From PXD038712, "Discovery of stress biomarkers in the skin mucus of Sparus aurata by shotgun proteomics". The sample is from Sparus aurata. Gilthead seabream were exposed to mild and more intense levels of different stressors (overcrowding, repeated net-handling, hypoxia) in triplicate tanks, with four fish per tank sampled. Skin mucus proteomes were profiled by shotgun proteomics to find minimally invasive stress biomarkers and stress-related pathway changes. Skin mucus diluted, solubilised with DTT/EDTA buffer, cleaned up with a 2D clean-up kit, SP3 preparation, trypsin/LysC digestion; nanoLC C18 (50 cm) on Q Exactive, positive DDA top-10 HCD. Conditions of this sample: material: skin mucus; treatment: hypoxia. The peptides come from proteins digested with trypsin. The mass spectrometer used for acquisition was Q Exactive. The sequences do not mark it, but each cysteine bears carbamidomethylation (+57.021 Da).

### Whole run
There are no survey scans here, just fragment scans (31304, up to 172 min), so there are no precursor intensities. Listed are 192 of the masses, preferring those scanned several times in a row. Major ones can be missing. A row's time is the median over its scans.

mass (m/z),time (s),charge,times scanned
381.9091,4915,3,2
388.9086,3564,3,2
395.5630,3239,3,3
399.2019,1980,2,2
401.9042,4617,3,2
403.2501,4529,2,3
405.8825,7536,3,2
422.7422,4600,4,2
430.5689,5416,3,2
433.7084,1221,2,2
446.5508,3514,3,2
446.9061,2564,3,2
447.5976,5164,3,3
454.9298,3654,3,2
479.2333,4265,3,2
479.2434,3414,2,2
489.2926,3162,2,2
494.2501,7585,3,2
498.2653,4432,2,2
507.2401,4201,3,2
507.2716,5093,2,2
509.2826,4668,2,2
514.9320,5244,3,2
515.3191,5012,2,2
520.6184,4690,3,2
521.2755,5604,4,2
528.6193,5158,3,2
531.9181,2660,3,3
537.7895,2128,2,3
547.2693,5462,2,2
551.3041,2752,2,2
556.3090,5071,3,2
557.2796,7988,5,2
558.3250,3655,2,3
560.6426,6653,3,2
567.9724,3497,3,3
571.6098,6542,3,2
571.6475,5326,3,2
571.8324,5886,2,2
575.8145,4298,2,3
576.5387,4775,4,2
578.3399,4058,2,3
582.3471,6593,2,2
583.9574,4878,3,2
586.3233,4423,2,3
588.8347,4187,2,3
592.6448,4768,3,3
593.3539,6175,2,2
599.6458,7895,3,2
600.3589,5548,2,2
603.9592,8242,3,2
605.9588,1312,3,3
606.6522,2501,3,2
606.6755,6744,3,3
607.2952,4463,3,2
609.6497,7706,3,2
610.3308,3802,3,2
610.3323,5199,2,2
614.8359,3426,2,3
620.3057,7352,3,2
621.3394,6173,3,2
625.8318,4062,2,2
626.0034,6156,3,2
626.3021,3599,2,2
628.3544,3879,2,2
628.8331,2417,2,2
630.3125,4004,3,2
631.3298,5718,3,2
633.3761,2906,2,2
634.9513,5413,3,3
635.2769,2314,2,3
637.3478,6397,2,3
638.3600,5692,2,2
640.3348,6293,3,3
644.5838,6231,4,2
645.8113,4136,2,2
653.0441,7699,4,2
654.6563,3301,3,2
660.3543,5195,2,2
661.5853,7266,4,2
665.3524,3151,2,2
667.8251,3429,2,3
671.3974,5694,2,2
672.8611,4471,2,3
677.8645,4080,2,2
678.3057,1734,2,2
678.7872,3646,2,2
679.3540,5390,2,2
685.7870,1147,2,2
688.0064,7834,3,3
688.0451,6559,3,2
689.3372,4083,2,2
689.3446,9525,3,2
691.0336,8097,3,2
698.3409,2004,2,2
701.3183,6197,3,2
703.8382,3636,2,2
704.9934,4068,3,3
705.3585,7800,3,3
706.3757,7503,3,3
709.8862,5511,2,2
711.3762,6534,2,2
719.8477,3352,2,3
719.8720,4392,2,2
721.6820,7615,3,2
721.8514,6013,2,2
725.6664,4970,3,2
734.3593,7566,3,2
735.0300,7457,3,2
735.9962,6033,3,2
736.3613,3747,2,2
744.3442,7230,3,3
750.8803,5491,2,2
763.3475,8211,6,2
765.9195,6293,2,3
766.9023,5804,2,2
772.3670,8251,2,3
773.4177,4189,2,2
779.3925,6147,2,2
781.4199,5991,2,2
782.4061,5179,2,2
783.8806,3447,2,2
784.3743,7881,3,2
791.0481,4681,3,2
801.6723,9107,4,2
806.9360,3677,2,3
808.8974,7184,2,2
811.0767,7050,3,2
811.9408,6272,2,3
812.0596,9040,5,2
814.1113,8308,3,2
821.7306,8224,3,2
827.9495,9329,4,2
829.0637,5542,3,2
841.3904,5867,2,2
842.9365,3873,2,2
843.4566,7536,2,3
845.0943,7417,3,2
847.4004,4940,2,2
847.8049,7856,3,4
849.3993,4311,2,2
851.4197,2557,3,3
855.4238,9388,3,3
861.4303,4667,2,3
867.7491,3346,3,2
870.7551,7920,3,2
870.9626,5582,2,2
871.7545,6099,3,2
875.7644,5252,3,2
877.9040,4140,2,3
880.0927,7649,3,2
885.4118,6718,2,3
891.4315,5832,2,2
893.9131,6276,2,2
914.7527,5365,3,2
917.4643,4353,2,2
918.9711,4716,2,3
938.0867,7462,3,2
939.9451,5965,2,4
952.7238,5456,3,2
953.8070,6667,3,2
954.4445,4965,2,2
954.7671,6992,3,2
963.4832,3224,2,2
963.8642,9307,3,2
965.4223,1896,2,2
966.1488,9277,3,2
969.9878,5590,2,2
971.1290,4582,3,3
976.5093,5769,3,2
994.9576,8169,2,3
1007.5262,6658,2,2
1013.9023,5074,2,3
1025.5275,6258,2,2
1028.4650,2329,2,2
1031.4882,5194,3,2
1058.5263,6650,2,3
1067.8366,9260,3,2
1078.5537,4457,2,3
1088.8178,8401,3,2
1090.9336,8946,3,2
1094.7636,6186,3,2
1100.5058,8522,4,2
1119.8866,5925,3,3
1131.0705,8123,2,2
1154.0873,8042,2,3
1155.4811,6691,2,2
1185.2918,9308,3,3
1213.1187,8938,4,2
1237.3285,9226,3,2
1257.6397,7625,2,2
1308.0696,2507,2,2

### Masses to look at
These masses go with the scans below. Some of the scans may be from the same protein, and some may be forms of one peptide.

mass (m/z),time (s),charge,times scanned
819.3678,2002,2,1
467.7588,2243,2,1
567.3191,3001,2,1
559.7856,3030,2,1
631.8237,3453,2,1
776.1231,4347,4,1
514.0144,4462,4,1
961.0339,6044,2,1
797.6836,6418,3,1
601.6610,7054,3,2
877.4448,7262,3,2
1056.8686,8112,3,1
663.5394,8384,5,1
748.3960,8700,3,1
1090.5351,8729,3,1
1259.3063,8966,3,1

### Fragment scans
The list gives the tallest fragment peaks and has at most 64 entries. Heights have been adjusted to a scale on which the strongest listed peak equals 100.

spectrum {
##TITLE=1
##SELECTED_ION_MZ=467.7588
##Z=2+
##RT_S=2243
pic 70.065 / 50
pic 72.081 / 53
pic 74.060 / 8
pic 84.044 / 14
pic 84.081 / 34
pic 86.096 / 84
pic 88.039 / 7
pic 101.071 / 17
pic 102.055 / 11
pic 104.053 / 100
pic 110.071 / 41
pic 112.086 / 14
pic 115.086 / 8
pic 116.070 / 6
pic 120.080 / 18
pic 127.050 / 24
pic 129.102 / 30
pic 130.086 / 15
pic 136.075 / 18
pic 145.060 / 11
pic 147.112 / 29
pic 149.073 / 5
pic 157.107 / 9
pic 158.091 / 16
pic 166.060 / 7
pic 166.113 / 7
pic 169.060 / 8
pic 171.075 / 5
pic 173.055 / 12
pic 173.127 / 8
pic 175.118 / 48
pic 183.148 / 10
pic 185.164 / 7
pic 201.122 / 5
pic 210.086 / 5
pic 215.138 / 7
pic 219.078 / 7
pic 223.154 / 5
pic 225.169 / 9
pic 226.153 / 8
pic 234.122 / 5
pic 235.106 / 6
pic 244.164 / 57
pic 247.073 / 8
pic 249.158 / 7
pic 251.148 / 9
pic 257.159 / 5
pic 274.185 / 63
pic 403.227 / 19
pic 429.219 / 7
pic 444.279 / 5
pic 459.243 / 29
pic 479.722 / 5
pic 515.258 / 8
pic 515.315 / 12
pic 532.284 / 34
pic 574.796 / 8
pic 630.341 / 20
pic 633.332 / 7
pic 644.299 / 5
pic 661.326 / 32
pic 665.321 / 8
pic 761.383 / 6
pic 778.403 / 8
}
Peak identities:
72.081: imm. V
84.044: imm. E-H2O
86.096: imm. L/I
88.039: imm. D
102.055: imm. E
112.086: imm. R-NH3
120.080: imm. F
157.107: y1-H2O
158.091: y1-NH3
175.118: y1
257.159: y2-NH3
274.185: y2
403.227: y3
459.243: p-NH3++
515.258: b4-NH3
532.284: b4
633.332: a5
644.299: b5-NH3
661.326: b5
665.321: y5
761.383: y6-NH3
778.403: y6
Rank 1: RIFDEVR 0.99
Source protein: glycogenin glucosyltransferase (GYG1, A0A671XNK9)

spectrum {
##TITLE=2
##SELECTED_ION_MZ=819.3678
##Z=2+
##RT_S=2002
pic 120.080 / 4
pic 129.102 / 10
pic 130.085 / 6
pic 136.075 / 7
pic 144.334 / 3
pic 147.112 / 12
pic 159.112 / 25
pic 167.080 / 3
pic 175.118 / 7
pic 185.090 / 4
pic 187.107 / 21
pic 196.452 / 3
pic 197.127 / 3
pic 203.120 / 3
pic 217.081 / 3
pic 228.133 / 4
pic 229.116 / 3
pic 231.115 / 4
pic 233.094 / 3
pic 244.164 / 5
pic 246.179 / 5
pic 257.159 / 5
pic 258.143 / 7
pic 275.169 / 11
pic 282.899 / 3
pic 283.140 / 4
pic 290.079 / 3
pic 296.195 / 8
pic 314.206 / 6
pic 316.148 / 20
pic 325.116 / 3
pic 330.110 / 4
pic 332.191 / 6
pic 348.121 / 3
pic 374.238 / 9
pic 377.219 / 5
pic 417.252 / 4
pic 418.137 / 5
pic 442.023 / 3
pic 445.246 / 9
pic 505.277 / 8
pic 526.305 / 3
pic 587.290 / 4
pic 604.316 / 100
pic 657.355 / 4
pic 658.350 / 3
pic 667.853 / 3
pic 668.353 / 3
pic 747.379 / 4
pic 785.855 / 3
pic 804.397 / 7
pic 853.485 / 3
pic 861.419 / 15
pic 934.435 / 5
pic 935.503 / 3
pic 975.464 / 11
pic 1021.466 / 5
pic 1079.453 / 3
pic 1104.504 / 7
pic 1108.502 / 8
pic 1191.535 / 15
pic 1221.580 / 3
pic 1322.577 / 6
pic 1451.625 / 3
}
Peak identities: no ion series assigned
Rank 1: unidentified

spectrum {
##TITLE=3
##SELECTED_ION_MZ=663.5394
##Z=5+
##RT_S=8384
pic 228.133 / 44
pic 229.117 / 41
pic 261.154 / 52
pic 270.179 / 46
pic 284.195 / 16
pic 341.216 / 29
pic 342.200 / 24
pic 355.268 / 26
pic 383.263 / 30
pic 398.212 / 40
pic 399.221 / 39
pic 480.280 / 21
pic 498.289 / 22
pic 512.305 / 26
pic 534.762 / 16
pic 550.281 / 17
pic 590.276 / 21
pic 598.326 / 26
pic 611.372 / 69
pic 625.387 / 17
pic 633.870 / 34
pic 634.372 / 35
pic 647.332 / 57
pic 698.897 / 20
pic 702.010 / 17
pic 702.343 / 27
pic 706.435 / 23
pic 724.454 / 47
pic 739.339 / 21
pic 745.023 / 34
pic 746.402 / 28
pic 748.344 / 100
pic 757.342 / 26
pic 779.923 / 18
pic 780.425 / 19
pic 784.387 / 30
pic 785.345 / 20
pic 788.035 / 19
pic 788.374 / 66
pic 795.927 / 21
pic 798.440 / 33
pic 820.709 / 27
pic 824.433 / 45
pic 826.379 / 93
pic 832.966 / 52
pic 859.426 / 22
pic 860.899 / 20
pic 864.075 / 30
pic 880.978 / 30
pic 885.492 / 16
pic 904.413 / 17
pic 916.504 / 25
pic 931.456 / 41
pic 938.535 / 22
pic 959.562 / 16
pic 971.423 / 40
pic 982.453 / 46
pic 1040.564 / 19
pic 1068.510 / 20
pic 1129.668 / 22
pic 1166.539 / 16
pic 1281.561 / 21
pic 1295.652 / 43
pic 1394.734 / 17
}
Peak identities:
261.154: y2
270.179: b3
284.195: int GIL
342.200: int ILD
355.268: a4
383.263: b4
398.212: y3
399.221: int GILD
534.762: y9++
590.276: y10-NH3++
598.326: y5
611.372: b6
702.010: y18+++
702.343: y18+++ 13C
724.454: b7
739.339: y13-H2O++
745.023: y19+++
748.344: y13++
784.387: y7
788.035: y20+++
826.379: y21+++
860.899: y15++
864.075: y22+++
931.456: y8
1068.510: y9
Rank 1: LVGILDILDEENRLPQPSDQHFADTVHNK 0.98
Source protein: Unconventional myosin-VI (MYO6, A0A671USU8)

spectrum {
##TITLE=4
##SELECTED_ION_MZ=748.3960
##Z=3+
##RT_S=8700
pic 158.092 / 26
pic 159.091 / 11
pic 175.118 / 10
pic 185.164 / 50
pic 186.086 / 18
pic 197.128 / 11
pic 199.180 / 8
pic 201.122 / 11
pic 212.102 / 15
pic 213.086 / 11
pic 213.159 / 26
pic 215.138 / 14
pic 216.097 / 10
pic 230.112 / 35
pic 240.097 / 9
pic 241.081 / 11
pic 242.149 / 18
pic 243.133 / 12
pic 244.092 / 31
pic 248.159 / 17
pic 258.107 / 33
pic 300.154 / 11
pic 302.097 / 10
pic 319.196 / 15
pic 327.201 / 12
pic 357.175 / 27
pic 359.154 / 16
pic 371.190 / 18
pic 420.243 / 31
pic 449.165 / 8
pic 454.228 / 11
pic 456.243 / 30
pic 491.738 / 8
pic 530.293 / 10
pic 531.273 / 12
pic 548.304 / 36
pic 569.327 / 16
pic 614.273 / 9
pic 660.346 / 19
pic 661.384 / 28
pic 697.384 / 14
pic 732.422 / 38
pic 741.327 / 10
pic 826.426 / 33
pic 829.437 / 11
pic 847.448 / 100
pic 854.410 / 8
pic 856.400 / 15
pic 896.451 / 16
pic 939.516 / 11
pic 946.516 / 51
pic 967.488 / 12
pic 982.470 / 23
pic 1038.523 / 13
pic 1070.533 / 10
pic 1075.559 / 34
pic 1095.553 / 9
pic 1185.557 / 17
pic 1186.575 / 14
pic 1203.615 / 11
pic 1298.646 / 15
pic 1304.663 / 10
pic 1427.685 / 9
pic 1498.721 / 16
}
Peak identities:
185.164: a2
197.128: int LT-H2O
212.102: int TQ-H2O
213.159: b2
215.138: int LT
216.097: int NE-CO
230.112: int TQ
240.097: int QE-H2O
242.149: int IQ
243.133: int EI
244.092: int NE
248.159: y2
258.107: int QE
300.154: int DAI
319.196: y3
327.201: b3
357.175: int NEI
359.154: int TQE
371.190: int EIQ
420.243: y4
456.243: b4
530.293: y5-H2O
531.273: y5-NH3
548.304: y5
569.327: b5
661.384: y6
697.384: b6
732.422: y7
826.426: b7
829.437: y8-H2O
847.448: y8
939.516: b8
946.516: y9
1075.559: y10
1203.615: y11
1304.663: y12
Rank 1: LVNEIQELTQEVDAIQTATK 0.99
Source protein: Dynactin 2 (p50) (DCTN2, A0A671Y654)

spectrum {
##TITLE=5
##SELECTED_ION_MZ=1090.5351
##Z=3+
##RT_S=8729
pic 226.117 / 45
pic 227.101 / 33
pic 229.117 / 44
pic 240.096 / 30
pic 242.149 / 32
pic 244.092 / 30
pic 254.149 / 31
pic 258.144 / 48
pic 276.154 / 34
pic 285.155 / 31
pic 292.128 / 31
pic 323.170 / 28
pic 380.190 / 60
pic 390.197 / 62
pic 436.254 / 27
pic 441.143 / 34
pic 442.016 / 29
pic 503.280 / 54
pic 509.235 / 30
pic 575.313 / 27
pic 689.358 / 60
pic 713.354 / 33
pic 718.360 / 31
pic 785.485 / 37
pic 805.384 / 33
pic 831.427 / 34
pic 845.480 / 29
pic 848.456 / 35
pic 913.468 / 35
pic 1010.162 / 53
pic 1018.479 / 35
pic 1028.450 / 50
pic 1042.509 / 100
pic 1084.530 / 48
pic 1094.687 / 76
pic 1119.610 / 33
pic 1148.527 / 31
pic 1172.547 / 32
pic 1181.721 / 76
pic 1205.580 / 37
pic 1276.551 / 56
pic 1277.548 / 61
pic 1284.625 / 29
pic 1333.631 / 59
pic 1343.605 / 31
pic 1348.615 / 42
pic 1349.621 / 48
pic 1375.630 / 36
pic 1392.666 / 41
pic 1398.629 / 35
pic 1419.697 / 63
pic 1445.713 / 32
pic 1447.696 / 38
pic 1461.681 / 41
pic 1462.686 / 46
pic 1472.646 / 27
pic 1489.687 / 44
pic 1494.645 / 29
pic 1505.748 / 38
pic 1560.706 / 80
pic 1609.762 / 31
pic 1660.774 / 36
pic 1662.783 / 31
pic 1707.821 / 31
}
Peak identities:
380.190: b3
509.235: b4
575.313: y5
805.384: b14-H2O++
1084.530: p-H2O+++
1375.630: y12-NH3
1392.666: y12
1445.713: y25++
1505.748: y13
1609.762: b14-H2O
Rank 1: ELHEQAMQFGQ[Deamidated]LLTHLDTTQQMINNSLK 0.20; or ELHEQAMQ[Deamidated]FGQLLTHLDTTQQMINNSLK 0.20; or ELHEQ[Deamidated]AMQFGQLLTHLDTTQQMINNSLK 0.15
Source protein: Dynactin 2 (p50) (DCTN2, A0A671Y654), if the peptide is right

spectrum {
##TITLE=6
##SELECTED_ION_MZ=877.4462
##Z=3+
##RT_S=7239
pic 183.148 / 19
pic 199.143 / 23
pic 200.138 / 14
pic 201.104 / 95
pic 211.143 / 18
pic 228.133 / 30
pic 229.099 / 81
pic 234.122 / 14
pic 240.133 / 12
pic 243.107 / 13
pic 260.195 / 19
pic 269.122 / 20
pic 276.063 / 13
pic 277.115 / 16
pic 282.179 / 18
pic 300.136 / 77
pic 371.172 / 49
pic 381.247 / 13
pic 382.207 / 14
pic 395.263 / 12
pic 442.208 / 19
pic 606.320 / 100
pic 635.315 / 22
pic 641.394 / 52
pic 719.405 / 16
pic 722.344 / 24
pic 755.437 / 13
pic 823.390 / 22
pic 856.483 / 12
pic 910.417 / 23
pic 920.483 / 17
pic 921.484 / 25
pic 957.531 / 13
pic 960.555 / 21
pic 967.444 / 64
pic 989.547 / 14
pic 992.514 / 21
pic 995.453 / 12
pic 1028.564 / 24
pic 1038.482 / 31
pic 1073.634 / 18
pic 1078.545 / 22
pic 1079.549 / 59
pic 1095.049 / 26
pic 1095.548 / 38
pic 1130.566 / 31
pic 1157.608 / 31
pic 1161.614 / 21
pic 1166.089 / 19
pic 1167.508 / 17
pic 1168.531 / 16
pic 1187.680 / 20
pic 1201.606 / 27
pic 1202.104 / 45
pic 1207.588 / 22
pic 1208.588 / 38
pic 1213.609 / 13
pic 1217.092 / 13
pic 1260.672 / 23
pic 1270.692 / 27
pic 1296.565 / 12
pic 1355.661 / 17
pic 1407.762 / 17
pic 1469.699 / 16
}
Peak identities:
199.143: b2
260.195: y2
635.315: y6
722.344: y7
823.390: y8
910.417: y9
960.555: b10
967.444: y10
1038.482: y11
1073.634: b11
1187.680: b12
1207.588: y24-H2O++
1296.565: y13
Rank 1: VVAGVLHLGNINFEEAGSTSGGCTIK 0.99
Source protein: Unconventional myosin-VI (MYO6, A0A671USU8)
Probable second peptide in the scan: PMAAAGANQYTFHLEATTNPGNLIK/3 at m/z 877.44, with b2 229.099, b3 300.136, b4 371.172, b5 442.208, y6 641.394, y7 755.437, y8 856.483, y9 957.531, y10 1028.564, y11 1157.608, y12 1270.692

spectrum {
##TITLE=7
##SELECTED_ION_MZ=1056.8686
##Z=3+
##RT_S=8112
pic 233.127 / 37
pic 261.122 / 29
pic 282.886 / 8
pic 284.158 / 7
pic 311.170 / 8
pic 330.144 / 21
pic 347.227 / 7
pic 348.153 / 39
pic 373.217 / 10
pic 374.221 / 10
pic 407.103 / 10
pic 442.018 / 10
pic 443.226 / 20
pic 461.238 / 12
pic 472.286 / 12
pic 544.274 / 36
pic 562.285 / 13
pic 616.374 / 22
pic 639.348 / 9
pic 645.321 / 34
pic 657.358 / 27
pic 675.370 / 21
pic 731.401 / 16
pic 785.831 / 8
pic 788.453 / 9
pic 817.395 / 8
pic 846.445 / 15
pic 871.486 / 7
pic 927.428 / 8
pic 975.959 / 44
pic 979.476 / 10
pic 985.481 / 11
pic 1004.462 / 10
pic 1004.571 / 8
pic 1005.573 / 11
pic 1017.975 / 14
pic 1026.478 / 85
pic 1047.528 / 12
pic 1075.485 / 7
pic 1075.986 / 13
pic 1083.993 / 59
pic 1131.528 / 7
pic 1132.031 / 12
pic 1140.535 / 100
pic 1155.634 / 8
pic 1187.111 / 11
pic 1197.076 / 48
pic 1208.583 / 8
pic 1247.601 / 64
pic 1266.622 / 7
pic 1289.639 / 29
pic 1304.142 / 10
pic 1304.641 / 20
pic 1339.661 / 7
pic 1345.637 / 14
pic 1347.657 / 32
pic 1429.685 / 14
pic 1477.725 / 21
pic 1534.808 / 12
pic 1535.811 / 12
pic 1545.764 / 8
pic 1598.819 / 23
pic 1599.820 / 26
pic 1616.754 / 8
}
Peak identities:
233.127: int PY-CO
261.122: int PY
330.144: int PYS-H2O
348.153: int PYS
461.238: int LPYS
544.274: b5-H2O
562.285: b5
645.321: y11++
657.358: b6-H2O
675.370: b6
817.395: y15++
871.486: b8-H2O
927.428: y17++
975.959: y18++
985.481: y27+++
1017.975: y19-NH3++
1026.478: y19++
1075.485: y20-NH3++
1075.986: y20-NH3++ 13C
1083.993: y20++
1131.528: y21-H2O++
1132.031: y21-NH3++
1140.535: y21++
1197.076: y22++
1247.601: y23++
1289.639: y11
1304.142: y24++
1304.641: y24++ 13C
1347.657: y25++
1477.725: y27++
1616.754: y15-NH3
Rank 1: TLPYSLTIIDTPGYGATDGADKDIWISER 0.90
Source protein: Septin-type G domain-containing protein (A0A671WIY5)

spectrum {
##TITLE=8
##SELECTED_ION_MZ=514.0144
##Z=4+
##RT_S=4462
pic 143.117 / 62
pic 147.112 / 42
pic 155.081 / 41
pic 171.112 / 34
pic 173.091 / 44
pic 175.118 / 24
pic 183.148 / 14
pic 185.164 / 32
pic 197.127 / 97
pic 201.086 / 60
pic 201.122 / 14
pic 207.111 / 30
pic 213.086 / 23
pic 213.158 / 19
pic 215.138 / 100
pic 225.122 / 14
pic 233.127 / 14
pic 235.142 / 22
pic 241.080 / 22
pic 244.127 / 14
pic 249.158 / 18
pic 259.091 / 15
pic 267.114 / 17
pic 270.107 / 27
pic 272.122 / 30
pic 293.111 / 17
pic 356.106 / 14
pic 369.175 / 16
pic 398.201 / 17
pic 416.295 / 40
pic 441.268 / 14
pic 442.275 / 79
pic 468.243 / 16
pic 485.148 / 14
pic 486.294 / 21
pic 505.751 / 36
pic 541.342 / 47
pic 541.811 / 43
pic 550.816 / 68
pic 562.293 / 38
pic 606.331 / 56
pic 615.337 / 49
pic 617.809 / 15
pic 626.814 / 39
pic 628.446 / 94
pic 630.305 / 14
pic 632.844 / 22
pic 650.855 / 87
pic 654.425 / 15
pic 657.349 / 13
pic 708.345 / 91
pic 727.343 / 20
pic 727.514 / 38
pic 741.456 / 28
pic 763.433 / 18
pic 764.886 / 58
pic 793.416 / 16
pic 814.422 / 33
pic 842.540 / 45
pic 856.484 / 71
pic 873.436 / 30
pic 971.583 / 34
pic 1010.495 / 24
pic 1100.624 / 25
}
Peak identities:
147.112: y1
155.081: b2
270.107: b3
272.122: int DGV
369.175: int PDGV
468.243: int PDGVV
505.751: y8++
562.293: y9++
617.809: y10-H2O++
626.814: y10++
630.305: y5
708.345: y11++
764.886: y12++
814.422: y13++
873.436: y7
1010.495: y8
Rank 1: GPDGVVLYELHSRPEQEK 0.99
Source protein: Dynactin 2 (p50) (DCTN2, A0A671Y654)

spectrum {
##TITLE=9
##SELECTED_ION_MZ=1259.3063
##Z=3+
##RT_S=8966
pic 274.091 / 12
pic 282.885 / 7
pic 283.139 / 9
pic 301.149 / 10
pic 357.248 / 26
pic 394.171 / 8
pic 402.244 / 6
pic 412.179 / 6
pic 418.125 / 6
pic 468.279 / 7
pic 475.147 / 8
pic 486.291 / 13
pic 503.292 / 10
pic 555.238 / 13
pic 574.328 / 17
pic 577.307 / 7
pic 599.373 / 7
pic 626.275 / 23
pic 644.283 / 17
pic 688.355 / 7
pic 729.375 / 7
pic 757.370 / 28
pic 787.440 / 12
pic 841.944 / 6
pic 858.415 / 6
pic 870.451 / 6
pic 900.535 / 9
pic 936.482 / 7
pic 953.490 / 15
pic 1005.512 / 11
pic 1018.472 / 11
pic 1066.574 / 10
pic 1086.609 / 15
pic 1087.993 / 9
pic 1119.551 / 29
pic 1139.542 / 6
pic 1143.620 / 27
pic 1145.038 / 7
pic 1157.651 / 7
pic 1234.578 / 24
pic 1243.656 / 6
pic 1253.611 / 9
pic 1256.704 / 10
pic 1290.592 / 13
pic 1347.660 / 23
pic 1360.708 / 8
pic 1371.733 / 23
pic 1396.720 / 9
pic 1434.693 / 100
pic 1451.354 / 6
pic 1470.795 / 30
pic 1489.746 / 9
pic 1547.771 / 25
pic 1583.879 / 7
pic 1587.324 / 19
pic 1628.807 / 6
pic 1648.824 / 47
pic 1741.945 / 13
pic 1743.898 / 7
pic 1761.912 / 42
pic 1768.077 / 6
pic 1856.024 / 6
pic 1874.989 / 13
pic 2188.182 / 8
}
Peak identities:
301.149: int DGK
357.248: y3
418.125: b3
468.279: y4-H2O
475.147: b4
486.291: y4
599.373: y5
688.355: int PVWAPH
900.535: y8
1086.609: y10
1087.993: b20-H2O++
1143.620: y11
1145.038: b21-NH3++
1243.656: y24++
1253.611: p-NH3+++
1256.704: y12
1290.592: b11
1360.708: y26++
1371.733: y13
1470.795: y14
1583.879: y15
1587.324: y30++
1741.945: y17
Rank 1: [Acetyl]-MEDGKPVWAPHPSDGFQLGTIVDIGADSLTIEPLK 0.90
Source protein: Unconventional myosin-VI (MYO6, A0A671USU8)

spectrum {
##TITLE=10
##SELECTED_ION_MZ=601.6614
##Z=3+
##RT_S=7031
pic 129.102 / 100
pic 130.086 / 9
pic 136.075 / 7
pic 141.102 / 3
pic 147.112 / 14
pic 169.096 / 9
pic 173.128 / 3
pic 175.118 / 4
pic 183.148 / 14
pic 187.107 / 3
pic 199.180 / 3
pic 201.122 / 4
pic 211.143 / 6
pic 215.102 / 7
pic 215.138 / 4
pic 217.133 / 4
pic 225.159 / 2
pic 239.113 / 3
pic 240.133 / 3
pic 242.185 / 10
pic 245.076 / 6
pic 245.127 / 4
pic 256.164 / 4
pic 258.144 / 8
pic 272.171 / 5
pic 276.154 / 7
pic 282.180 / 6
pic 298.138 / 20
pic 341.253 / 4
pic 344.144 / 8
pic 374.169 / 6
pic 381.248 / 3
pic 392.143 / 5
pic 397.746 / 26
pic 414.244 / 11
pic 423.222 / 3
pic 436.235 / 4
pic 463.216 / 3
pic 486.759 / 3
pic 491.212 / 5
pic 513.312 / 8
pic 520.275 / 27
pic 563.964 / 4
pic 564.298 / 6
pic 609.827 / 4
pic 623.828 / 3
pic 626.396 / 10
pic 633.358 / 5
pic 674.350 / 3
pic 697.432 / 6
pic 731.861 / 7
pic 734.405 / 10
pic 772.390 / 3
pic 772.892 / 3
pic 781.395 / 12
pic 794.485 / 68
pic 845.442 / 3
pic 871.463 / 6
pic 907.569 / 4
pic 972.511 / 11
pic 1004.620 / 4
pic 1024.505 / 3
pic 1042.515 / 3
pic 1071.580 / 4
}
Peak identities:
129.102: y1-H2O
130.086: y1-NH3
147.112: y1
225.159: b2-NH3
242.185: b2
258.144: y2-H2O
276.154: y2
341.253: b3
344.144: int VDE
374.169: int PFE
392.143: int DEF
423.222: y3
436.235: y7++
486.759: y8++
491.212: int VDEF
520.275: y4
563.964: y14+++
564.298: y14+++ 13C
609.827: y10++
633.358: y5
674.350: y11++
731.861: y12++
734.405: y6
772.390: y13-H2O++
772.892: y13-H2O++ 13C
781.395: y13++
845.442: y14++
871.463: y7
972.511: y8
1071.580: y9
Rank 1: LKVDEFVTHTLPFEK 0.99
Source protein: Alcohol dehydrogenase class-3 (P79896)

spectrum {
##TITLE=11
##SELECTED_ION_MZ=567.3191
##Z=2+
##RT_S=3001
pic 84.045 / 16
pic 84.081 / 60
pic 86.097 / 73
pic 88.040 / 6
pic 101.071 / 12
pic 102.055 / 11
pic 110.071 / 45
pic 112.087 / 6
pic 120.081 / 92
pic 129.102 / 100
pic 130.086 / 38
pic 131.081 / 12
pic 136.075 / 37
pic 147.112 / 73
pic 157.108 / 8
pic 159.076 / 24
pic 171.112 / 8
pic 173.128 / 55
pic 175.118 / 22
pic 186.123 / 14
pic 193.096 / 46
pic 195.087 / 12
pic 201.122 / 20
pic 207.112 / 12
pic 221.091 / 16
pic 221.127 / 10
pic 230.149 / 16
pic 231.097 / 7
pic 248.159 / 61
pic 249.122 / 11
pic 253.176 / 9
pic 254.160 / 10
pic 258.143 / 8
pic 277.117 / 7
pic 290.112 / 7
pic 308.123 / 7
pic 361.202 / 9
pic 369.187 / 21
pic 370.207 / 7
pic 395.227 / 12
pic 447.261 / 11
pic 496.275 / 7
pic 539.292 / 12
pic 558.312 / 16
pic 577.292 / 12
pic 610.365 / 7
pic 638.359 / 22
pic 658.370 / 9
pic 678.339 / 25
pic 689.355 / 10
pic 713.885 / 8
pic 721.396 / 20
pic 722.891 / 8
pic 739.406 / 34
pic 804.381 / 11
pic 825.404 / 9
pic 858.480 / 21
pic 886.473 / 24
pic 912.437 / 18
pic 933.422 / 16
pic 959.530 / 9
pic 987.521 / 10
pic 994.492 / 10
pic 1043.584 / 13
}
Peak identities:
84.081: imm. K-NH3
86.097: imm. L/I
88.040: imm. D
112.087: imm. R-NH3
120.081: imm. F
129.102: y1-H2O
130.086: y1-NH3
147.112: y1
171.112: int LG
173.128: int VT-CO
201.122: int VT
221.127: int TF-CO
230.149: y2-H2O
248.159: y2
249.122: int TF
254.160: b2
258.143: int GVT
361.202: b7-H2O++
369.187: b3
370.207: b7++
395.227: y3
496.275: y4
539.292: b5
558.312: p-H2O++
610.365: a6
638.359: b6
721.396: b7-H2O
739.406: b7
858.480: a8
886.473: b8
959.530: a9
987.521: b9
Rank 1: RPDLGVTFTK 0.99
Source protein: glycogenin glucosyltransferase (GYG1, A0A671XNK9)

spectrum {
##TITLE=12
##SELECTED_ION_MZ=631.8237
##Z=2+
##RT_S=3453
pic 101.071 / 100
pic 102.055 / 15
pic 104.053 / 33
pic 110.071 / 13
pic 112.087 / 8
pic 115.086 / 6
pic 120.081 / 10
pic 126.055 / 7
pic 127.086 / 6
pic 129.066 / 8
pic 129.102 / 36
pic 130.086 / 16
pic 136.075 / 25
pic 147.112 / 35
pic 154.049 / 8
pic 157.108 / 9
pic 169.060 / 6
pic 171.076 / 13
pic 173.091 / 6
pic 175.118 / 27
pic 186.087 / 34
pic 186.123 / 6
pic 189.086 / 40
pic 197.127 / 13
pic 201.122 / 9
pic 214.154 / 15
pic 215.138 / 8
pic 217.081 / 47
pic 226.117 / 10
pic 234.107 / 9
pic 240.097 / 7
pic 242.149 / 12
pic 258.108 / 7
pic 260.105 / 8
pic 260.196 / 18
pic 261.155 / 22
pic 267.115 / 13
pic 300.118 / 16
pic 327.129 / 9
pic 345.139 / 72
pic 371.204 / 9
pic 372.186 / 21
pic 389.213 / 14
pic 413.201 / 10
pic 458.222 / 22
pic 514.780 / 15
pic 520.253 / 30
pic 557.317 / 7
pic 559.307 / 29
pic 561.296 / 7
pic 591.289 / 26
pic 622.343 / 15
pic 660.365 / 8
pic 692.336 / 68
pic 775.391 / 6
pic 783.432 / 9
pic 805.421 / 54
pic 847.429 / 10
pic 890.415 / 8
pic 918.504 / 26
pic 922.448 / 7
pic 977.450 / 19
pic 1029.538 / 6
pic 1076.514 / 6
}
Peak identities:
101.071: imm. Q
102.055: imm. E
104.053: imm. M
129.102: y1-H2O
130.086: y1-NH3
147.112: y1
173.091: int TA
189.086: a2
197.127: int LT-H2O
214.154: int QL-CO
215.138: int LT
217.081: b2
240.097: int EQ-H2O
242.149: int QL
258.108: int EQ
260.105: int MQ
261.155: y2
327.129: b3-H2O
345.139: b3
371.204: y3-H2O
372.186: y3-NH3
389.213: y3
458.222: b4
514.780: y9-H2O++
520.253: y4
591.289: y5
692.336: y6
805.421: y7
918.504: y8
1029.538: y9-NH3
Rank 1: SEQLLTAMQNK 0.99
Source protein: Unconventional myosin-VI (MYO6, A0A671USU8)

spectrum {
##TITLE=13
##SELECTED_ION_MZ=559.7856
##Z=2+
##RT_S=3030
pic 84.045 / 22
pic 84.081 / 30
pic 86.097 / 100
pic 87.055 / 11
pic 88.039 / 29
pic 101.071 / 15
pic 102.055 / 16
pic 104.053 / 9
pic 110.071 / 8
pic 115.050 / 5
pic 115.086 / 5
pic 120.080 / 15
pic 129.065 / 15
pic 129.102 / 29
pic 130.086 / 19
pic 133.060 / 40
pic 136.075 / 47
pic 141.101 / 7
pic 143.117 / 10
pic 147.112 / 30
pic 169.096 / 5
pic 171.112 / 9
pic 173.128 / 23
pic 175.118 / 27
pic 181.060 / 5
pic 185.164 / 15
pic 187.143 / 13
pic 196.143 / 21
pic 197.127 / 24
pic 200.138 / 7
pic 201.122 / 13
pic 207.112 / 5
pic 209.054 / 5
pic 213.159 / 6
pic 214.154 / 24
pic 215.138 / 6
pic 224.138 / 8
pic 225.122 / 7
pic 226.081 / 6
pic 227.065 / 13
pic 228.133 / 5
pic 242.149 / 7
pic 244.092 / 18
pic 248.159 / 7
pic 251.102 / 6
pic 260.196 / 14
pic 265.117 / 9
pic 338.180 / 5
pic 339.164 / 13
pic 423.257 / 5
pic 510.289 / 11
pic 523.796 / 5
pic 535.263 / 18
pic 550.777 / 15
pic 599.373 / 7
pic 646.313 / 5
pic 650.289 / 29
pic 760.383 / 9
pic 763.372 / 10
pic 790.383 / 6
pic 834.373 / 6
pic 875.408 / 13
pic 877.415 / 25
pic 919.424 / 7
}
Peak identities:
84.045: imm. Q-NH3
86.097: imm. L/I
87.055: imm. N
88.039: imm. D
101.071: a1
175.118: y1
214.154: a2
224.138: b2-H2O
225.122: b2-NH3
242.149: b2
338.180: b3-H2O
339.164: b3-NH3
535.263: y4
550.777: p-H2O++
650.289: y5
763.372: y6
877.415: y7
Rank 1: QINIDCVTR 0.99
Source protein: Regulator of G-protein signaling 1 (RGS13, A0A671VPF3)
Probable second peptide in the scan: DQDSYSYLK/2 at m/z 559.75, with y1 147.112, b2 244.092, y2 260.196, y3 423.257, y4 510.289, y6 760.383, y7 875.408

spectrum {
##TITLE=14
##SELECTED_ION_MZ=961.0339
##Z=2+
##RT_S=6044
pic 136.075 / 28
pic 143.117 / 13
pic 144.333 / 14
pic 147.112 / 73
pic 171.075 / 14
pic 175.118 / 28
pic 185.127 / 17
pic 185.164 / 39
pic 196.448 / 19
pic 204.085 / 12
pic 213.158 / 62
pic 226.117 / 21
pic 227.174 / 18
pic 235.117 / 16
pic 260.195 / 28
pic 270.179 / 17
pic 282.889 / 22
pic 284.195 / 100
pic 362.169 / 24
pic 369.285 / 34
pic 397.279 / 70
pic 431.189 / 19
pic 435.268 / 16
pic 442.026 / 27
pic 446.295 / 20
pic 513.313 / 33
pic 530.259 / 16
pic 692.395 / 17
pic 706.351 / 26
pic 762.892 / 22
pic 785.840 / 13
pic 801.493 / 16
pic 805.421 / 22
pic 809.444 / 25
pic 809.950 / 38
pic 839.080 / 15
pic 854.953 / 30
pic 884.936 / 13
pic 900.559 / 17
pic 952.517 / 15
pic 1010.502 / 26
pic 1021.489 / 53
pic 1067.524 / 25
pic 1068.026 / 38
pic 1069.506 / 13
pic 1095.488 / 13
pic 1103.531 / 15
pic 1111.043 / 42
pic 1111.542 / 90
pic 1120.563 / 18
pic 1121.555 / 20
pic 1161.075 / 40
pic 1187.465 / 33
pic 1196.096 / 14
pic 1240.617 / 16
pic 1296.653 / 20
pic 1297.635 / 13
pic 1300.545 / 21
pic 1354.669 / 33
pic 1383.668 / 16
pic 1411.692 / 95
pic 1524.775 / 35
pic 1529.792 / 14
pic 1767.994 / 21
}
Peak identities:
147.112: y1
185.127: int AL
185.164: a2
213.158: b2
227.174: int LI
235.117: int PH
260.195: y2
284.195: b3
369.285: a4
397.279: b4
446.295: y4
706.351: y13++
762.892: y14++
801.493: b8
805.421: y7
854.953: y16++
900.559: b9
952.517: p-NH3++
1021.489: y9
1103.531: y10-NH3
1120.563: y10
1354.669: y12
1411.692: y13
1524.775: y14
Rank 1: LVALIGPHVSEACQSVLK 0.99
Source protein: glycogenin glucosyltransferase (GYG1, A0A671XNK9)

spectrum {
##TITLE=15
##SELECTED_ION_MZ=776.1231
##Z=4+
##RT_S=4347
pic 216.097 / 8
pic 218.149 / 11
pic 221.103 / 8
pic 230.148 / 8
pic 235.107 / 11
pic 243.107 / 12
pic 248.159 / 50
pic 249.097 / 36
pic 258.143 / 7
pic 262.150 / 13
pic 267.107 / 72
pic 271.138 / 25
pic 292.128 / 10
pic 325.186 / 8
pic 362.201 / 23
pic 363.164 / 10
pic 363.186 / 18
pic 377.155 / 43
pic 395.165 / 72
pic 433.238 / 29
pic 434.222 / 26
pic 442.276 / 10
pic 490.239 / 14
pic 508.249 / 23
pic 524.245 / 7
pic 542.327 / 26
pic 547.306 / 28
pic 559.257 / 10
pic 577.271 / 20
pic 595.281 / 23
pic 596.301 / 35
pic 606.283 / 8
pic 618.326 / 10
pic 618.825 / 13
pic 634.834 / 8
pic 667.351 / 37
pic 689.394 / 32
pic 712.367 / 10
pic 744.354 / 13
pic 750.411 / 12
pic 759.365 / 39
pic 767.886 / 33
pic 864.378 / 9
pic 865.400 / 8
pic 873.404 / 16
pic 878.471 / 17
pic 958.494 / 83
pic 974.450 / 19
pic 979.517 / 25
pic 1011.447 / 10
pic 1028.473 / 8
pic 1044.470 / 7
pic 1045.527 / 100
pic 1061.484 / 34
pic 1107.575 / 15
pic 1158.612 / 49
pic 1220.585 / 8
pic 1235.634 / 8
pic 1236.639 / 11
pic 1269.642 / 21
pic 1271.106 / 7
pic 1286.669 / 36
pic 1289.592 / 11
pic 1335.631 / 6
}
Peak identities: no ion series assigned
Rank 1: not identified
Part of the spectrum fits: EHQISPGDFPNLAK/2 at m/z 776.89, with y2 218.149, b2 267.107, b3 395.165, b4 508.249, y5 542.327, b5 595.281, y6 689.394, y9 958.494, b9 1011.447, y10 1045.527, y11 1158.612, y12 1286.669, b12 1335.631

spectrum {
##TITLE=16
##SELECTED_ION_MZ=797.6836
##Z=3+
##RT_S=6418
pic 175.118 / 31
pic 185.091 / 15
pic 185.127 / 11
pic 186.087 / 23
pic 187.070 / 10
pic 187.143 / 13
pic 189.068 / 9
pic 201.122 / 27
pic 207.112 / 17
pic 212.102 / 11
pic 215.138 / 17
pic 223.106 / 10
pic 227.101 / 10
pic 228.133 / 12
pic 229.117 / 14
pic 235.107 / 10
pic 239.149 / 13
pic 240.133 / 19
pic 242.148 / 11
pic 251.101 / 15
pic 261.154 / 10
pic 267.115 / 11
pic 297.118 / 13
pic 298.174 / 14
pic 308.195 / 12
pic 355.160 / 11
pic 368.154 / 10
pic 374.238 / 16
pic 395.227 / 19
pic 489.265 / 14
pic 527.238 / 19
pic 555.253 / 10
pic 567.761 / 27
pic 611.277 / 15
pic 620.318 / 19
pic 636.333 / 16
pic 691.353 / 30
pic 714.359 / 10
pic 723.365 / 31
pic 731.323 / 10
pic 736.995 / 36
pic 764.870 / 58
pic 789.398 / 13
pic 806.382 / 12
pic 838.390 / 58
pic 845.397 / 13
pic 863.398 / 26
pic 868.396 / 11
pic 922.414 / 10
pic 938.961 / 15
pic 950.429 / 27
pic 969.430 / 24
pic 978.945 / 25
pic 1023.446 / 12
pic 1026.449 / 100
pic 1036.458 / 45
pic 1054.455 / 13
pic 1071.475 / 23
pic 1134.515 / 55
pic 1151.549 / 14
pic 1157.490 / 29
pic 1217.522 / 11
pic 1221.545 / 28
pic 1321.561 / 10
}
Peak identities:
239.149: b2-H2O
240.133: b2-NH3
374.238: y3
489.265: y4
527.238: b9-H2O++
555.253: b4-NH3
636.333: y5
723.365: y6
838.390: y7
868.396: b7-NH3
969.430: y8
1026.449: y9
1054.455: b9-NH3
1071.475: b9
1157.490: y10
1217.522: b10-NH3
Rank 1: QKWEQGQADYMGMDSFDNIK 0.90
Source protein: glycogenin glucosyltransferase (GYG1, A0A671XNK9)

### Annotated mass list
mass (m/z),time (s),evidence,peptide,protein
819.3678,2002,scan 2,unknown,-
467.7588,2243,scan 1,RIFDEVR,GYG1
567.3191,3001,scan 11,RPDLGVTFTK,GYG1
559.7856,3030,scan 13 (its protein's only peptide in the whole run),QINIDCVTR,RGS13 (rests on one peptide)
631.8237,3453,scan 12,SEQLLTAMQNK,MYO6
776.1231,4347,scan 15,unknown,-
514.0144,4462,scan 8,GPDGVVLYELHSRPEQEK,DCTN2
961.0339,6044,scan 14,LVALIGPHVSEACQSVLK,GYG1
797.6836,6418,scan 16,QKWEQGQADYMGMDSFDNIK,GYG1
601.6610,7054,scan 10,LKVDEFVTHTLPFEK,Alcohol dehydrogenase class-3 (P79896)
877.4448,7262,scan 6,VVAGVLHLGNINFEEAGSTSGGCTIK,MYO6
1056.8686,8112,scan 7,TLPYSLTIIDTPGYGATDGADKDIWISER,Septin-type G domain-containing protein (A0A671WIY5)
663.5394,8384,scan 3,LVGILDILDEENRLPQPSDQHFADTVHNK,MYO6
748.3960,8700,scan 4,LVNEIQELTQEVDAIQTATK,DCTN2
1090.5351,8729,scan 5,ELHEQAMQFGQ[Deamidated]LLTHLDTTQQMINNSLK (only a guess),"DCTN2, if the peptide is right"
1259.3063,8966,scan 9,[Acetyl]-MEDGKPVWAPHPSDGFQLGTIVDIGADSLTIEPLK,MYO6

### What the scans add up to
- Scans 1, 11, 14 and 16: 4 peptides of glycogenin glucosyltransferase (GYG1, A0A671XNK9). These scans cover residues 35-59, 77-86 and 318-337 of its 345 residues.
- Scans 3, 6, 9 and 12: 4 peptides of Unconventional myosin-VI (MYO6, A0A671USU8). These scans cover residues 1-35, 340-365, 522-550 and 905-915 of its 1268 residues.
- Scans 4 and 8: 2 peptides of Dynactin 2 (p50) (DCTN2, A0A671Y654). These scans cover residues 137-156 and 234-251 of its 435 residues. Scan 5 may belong here too.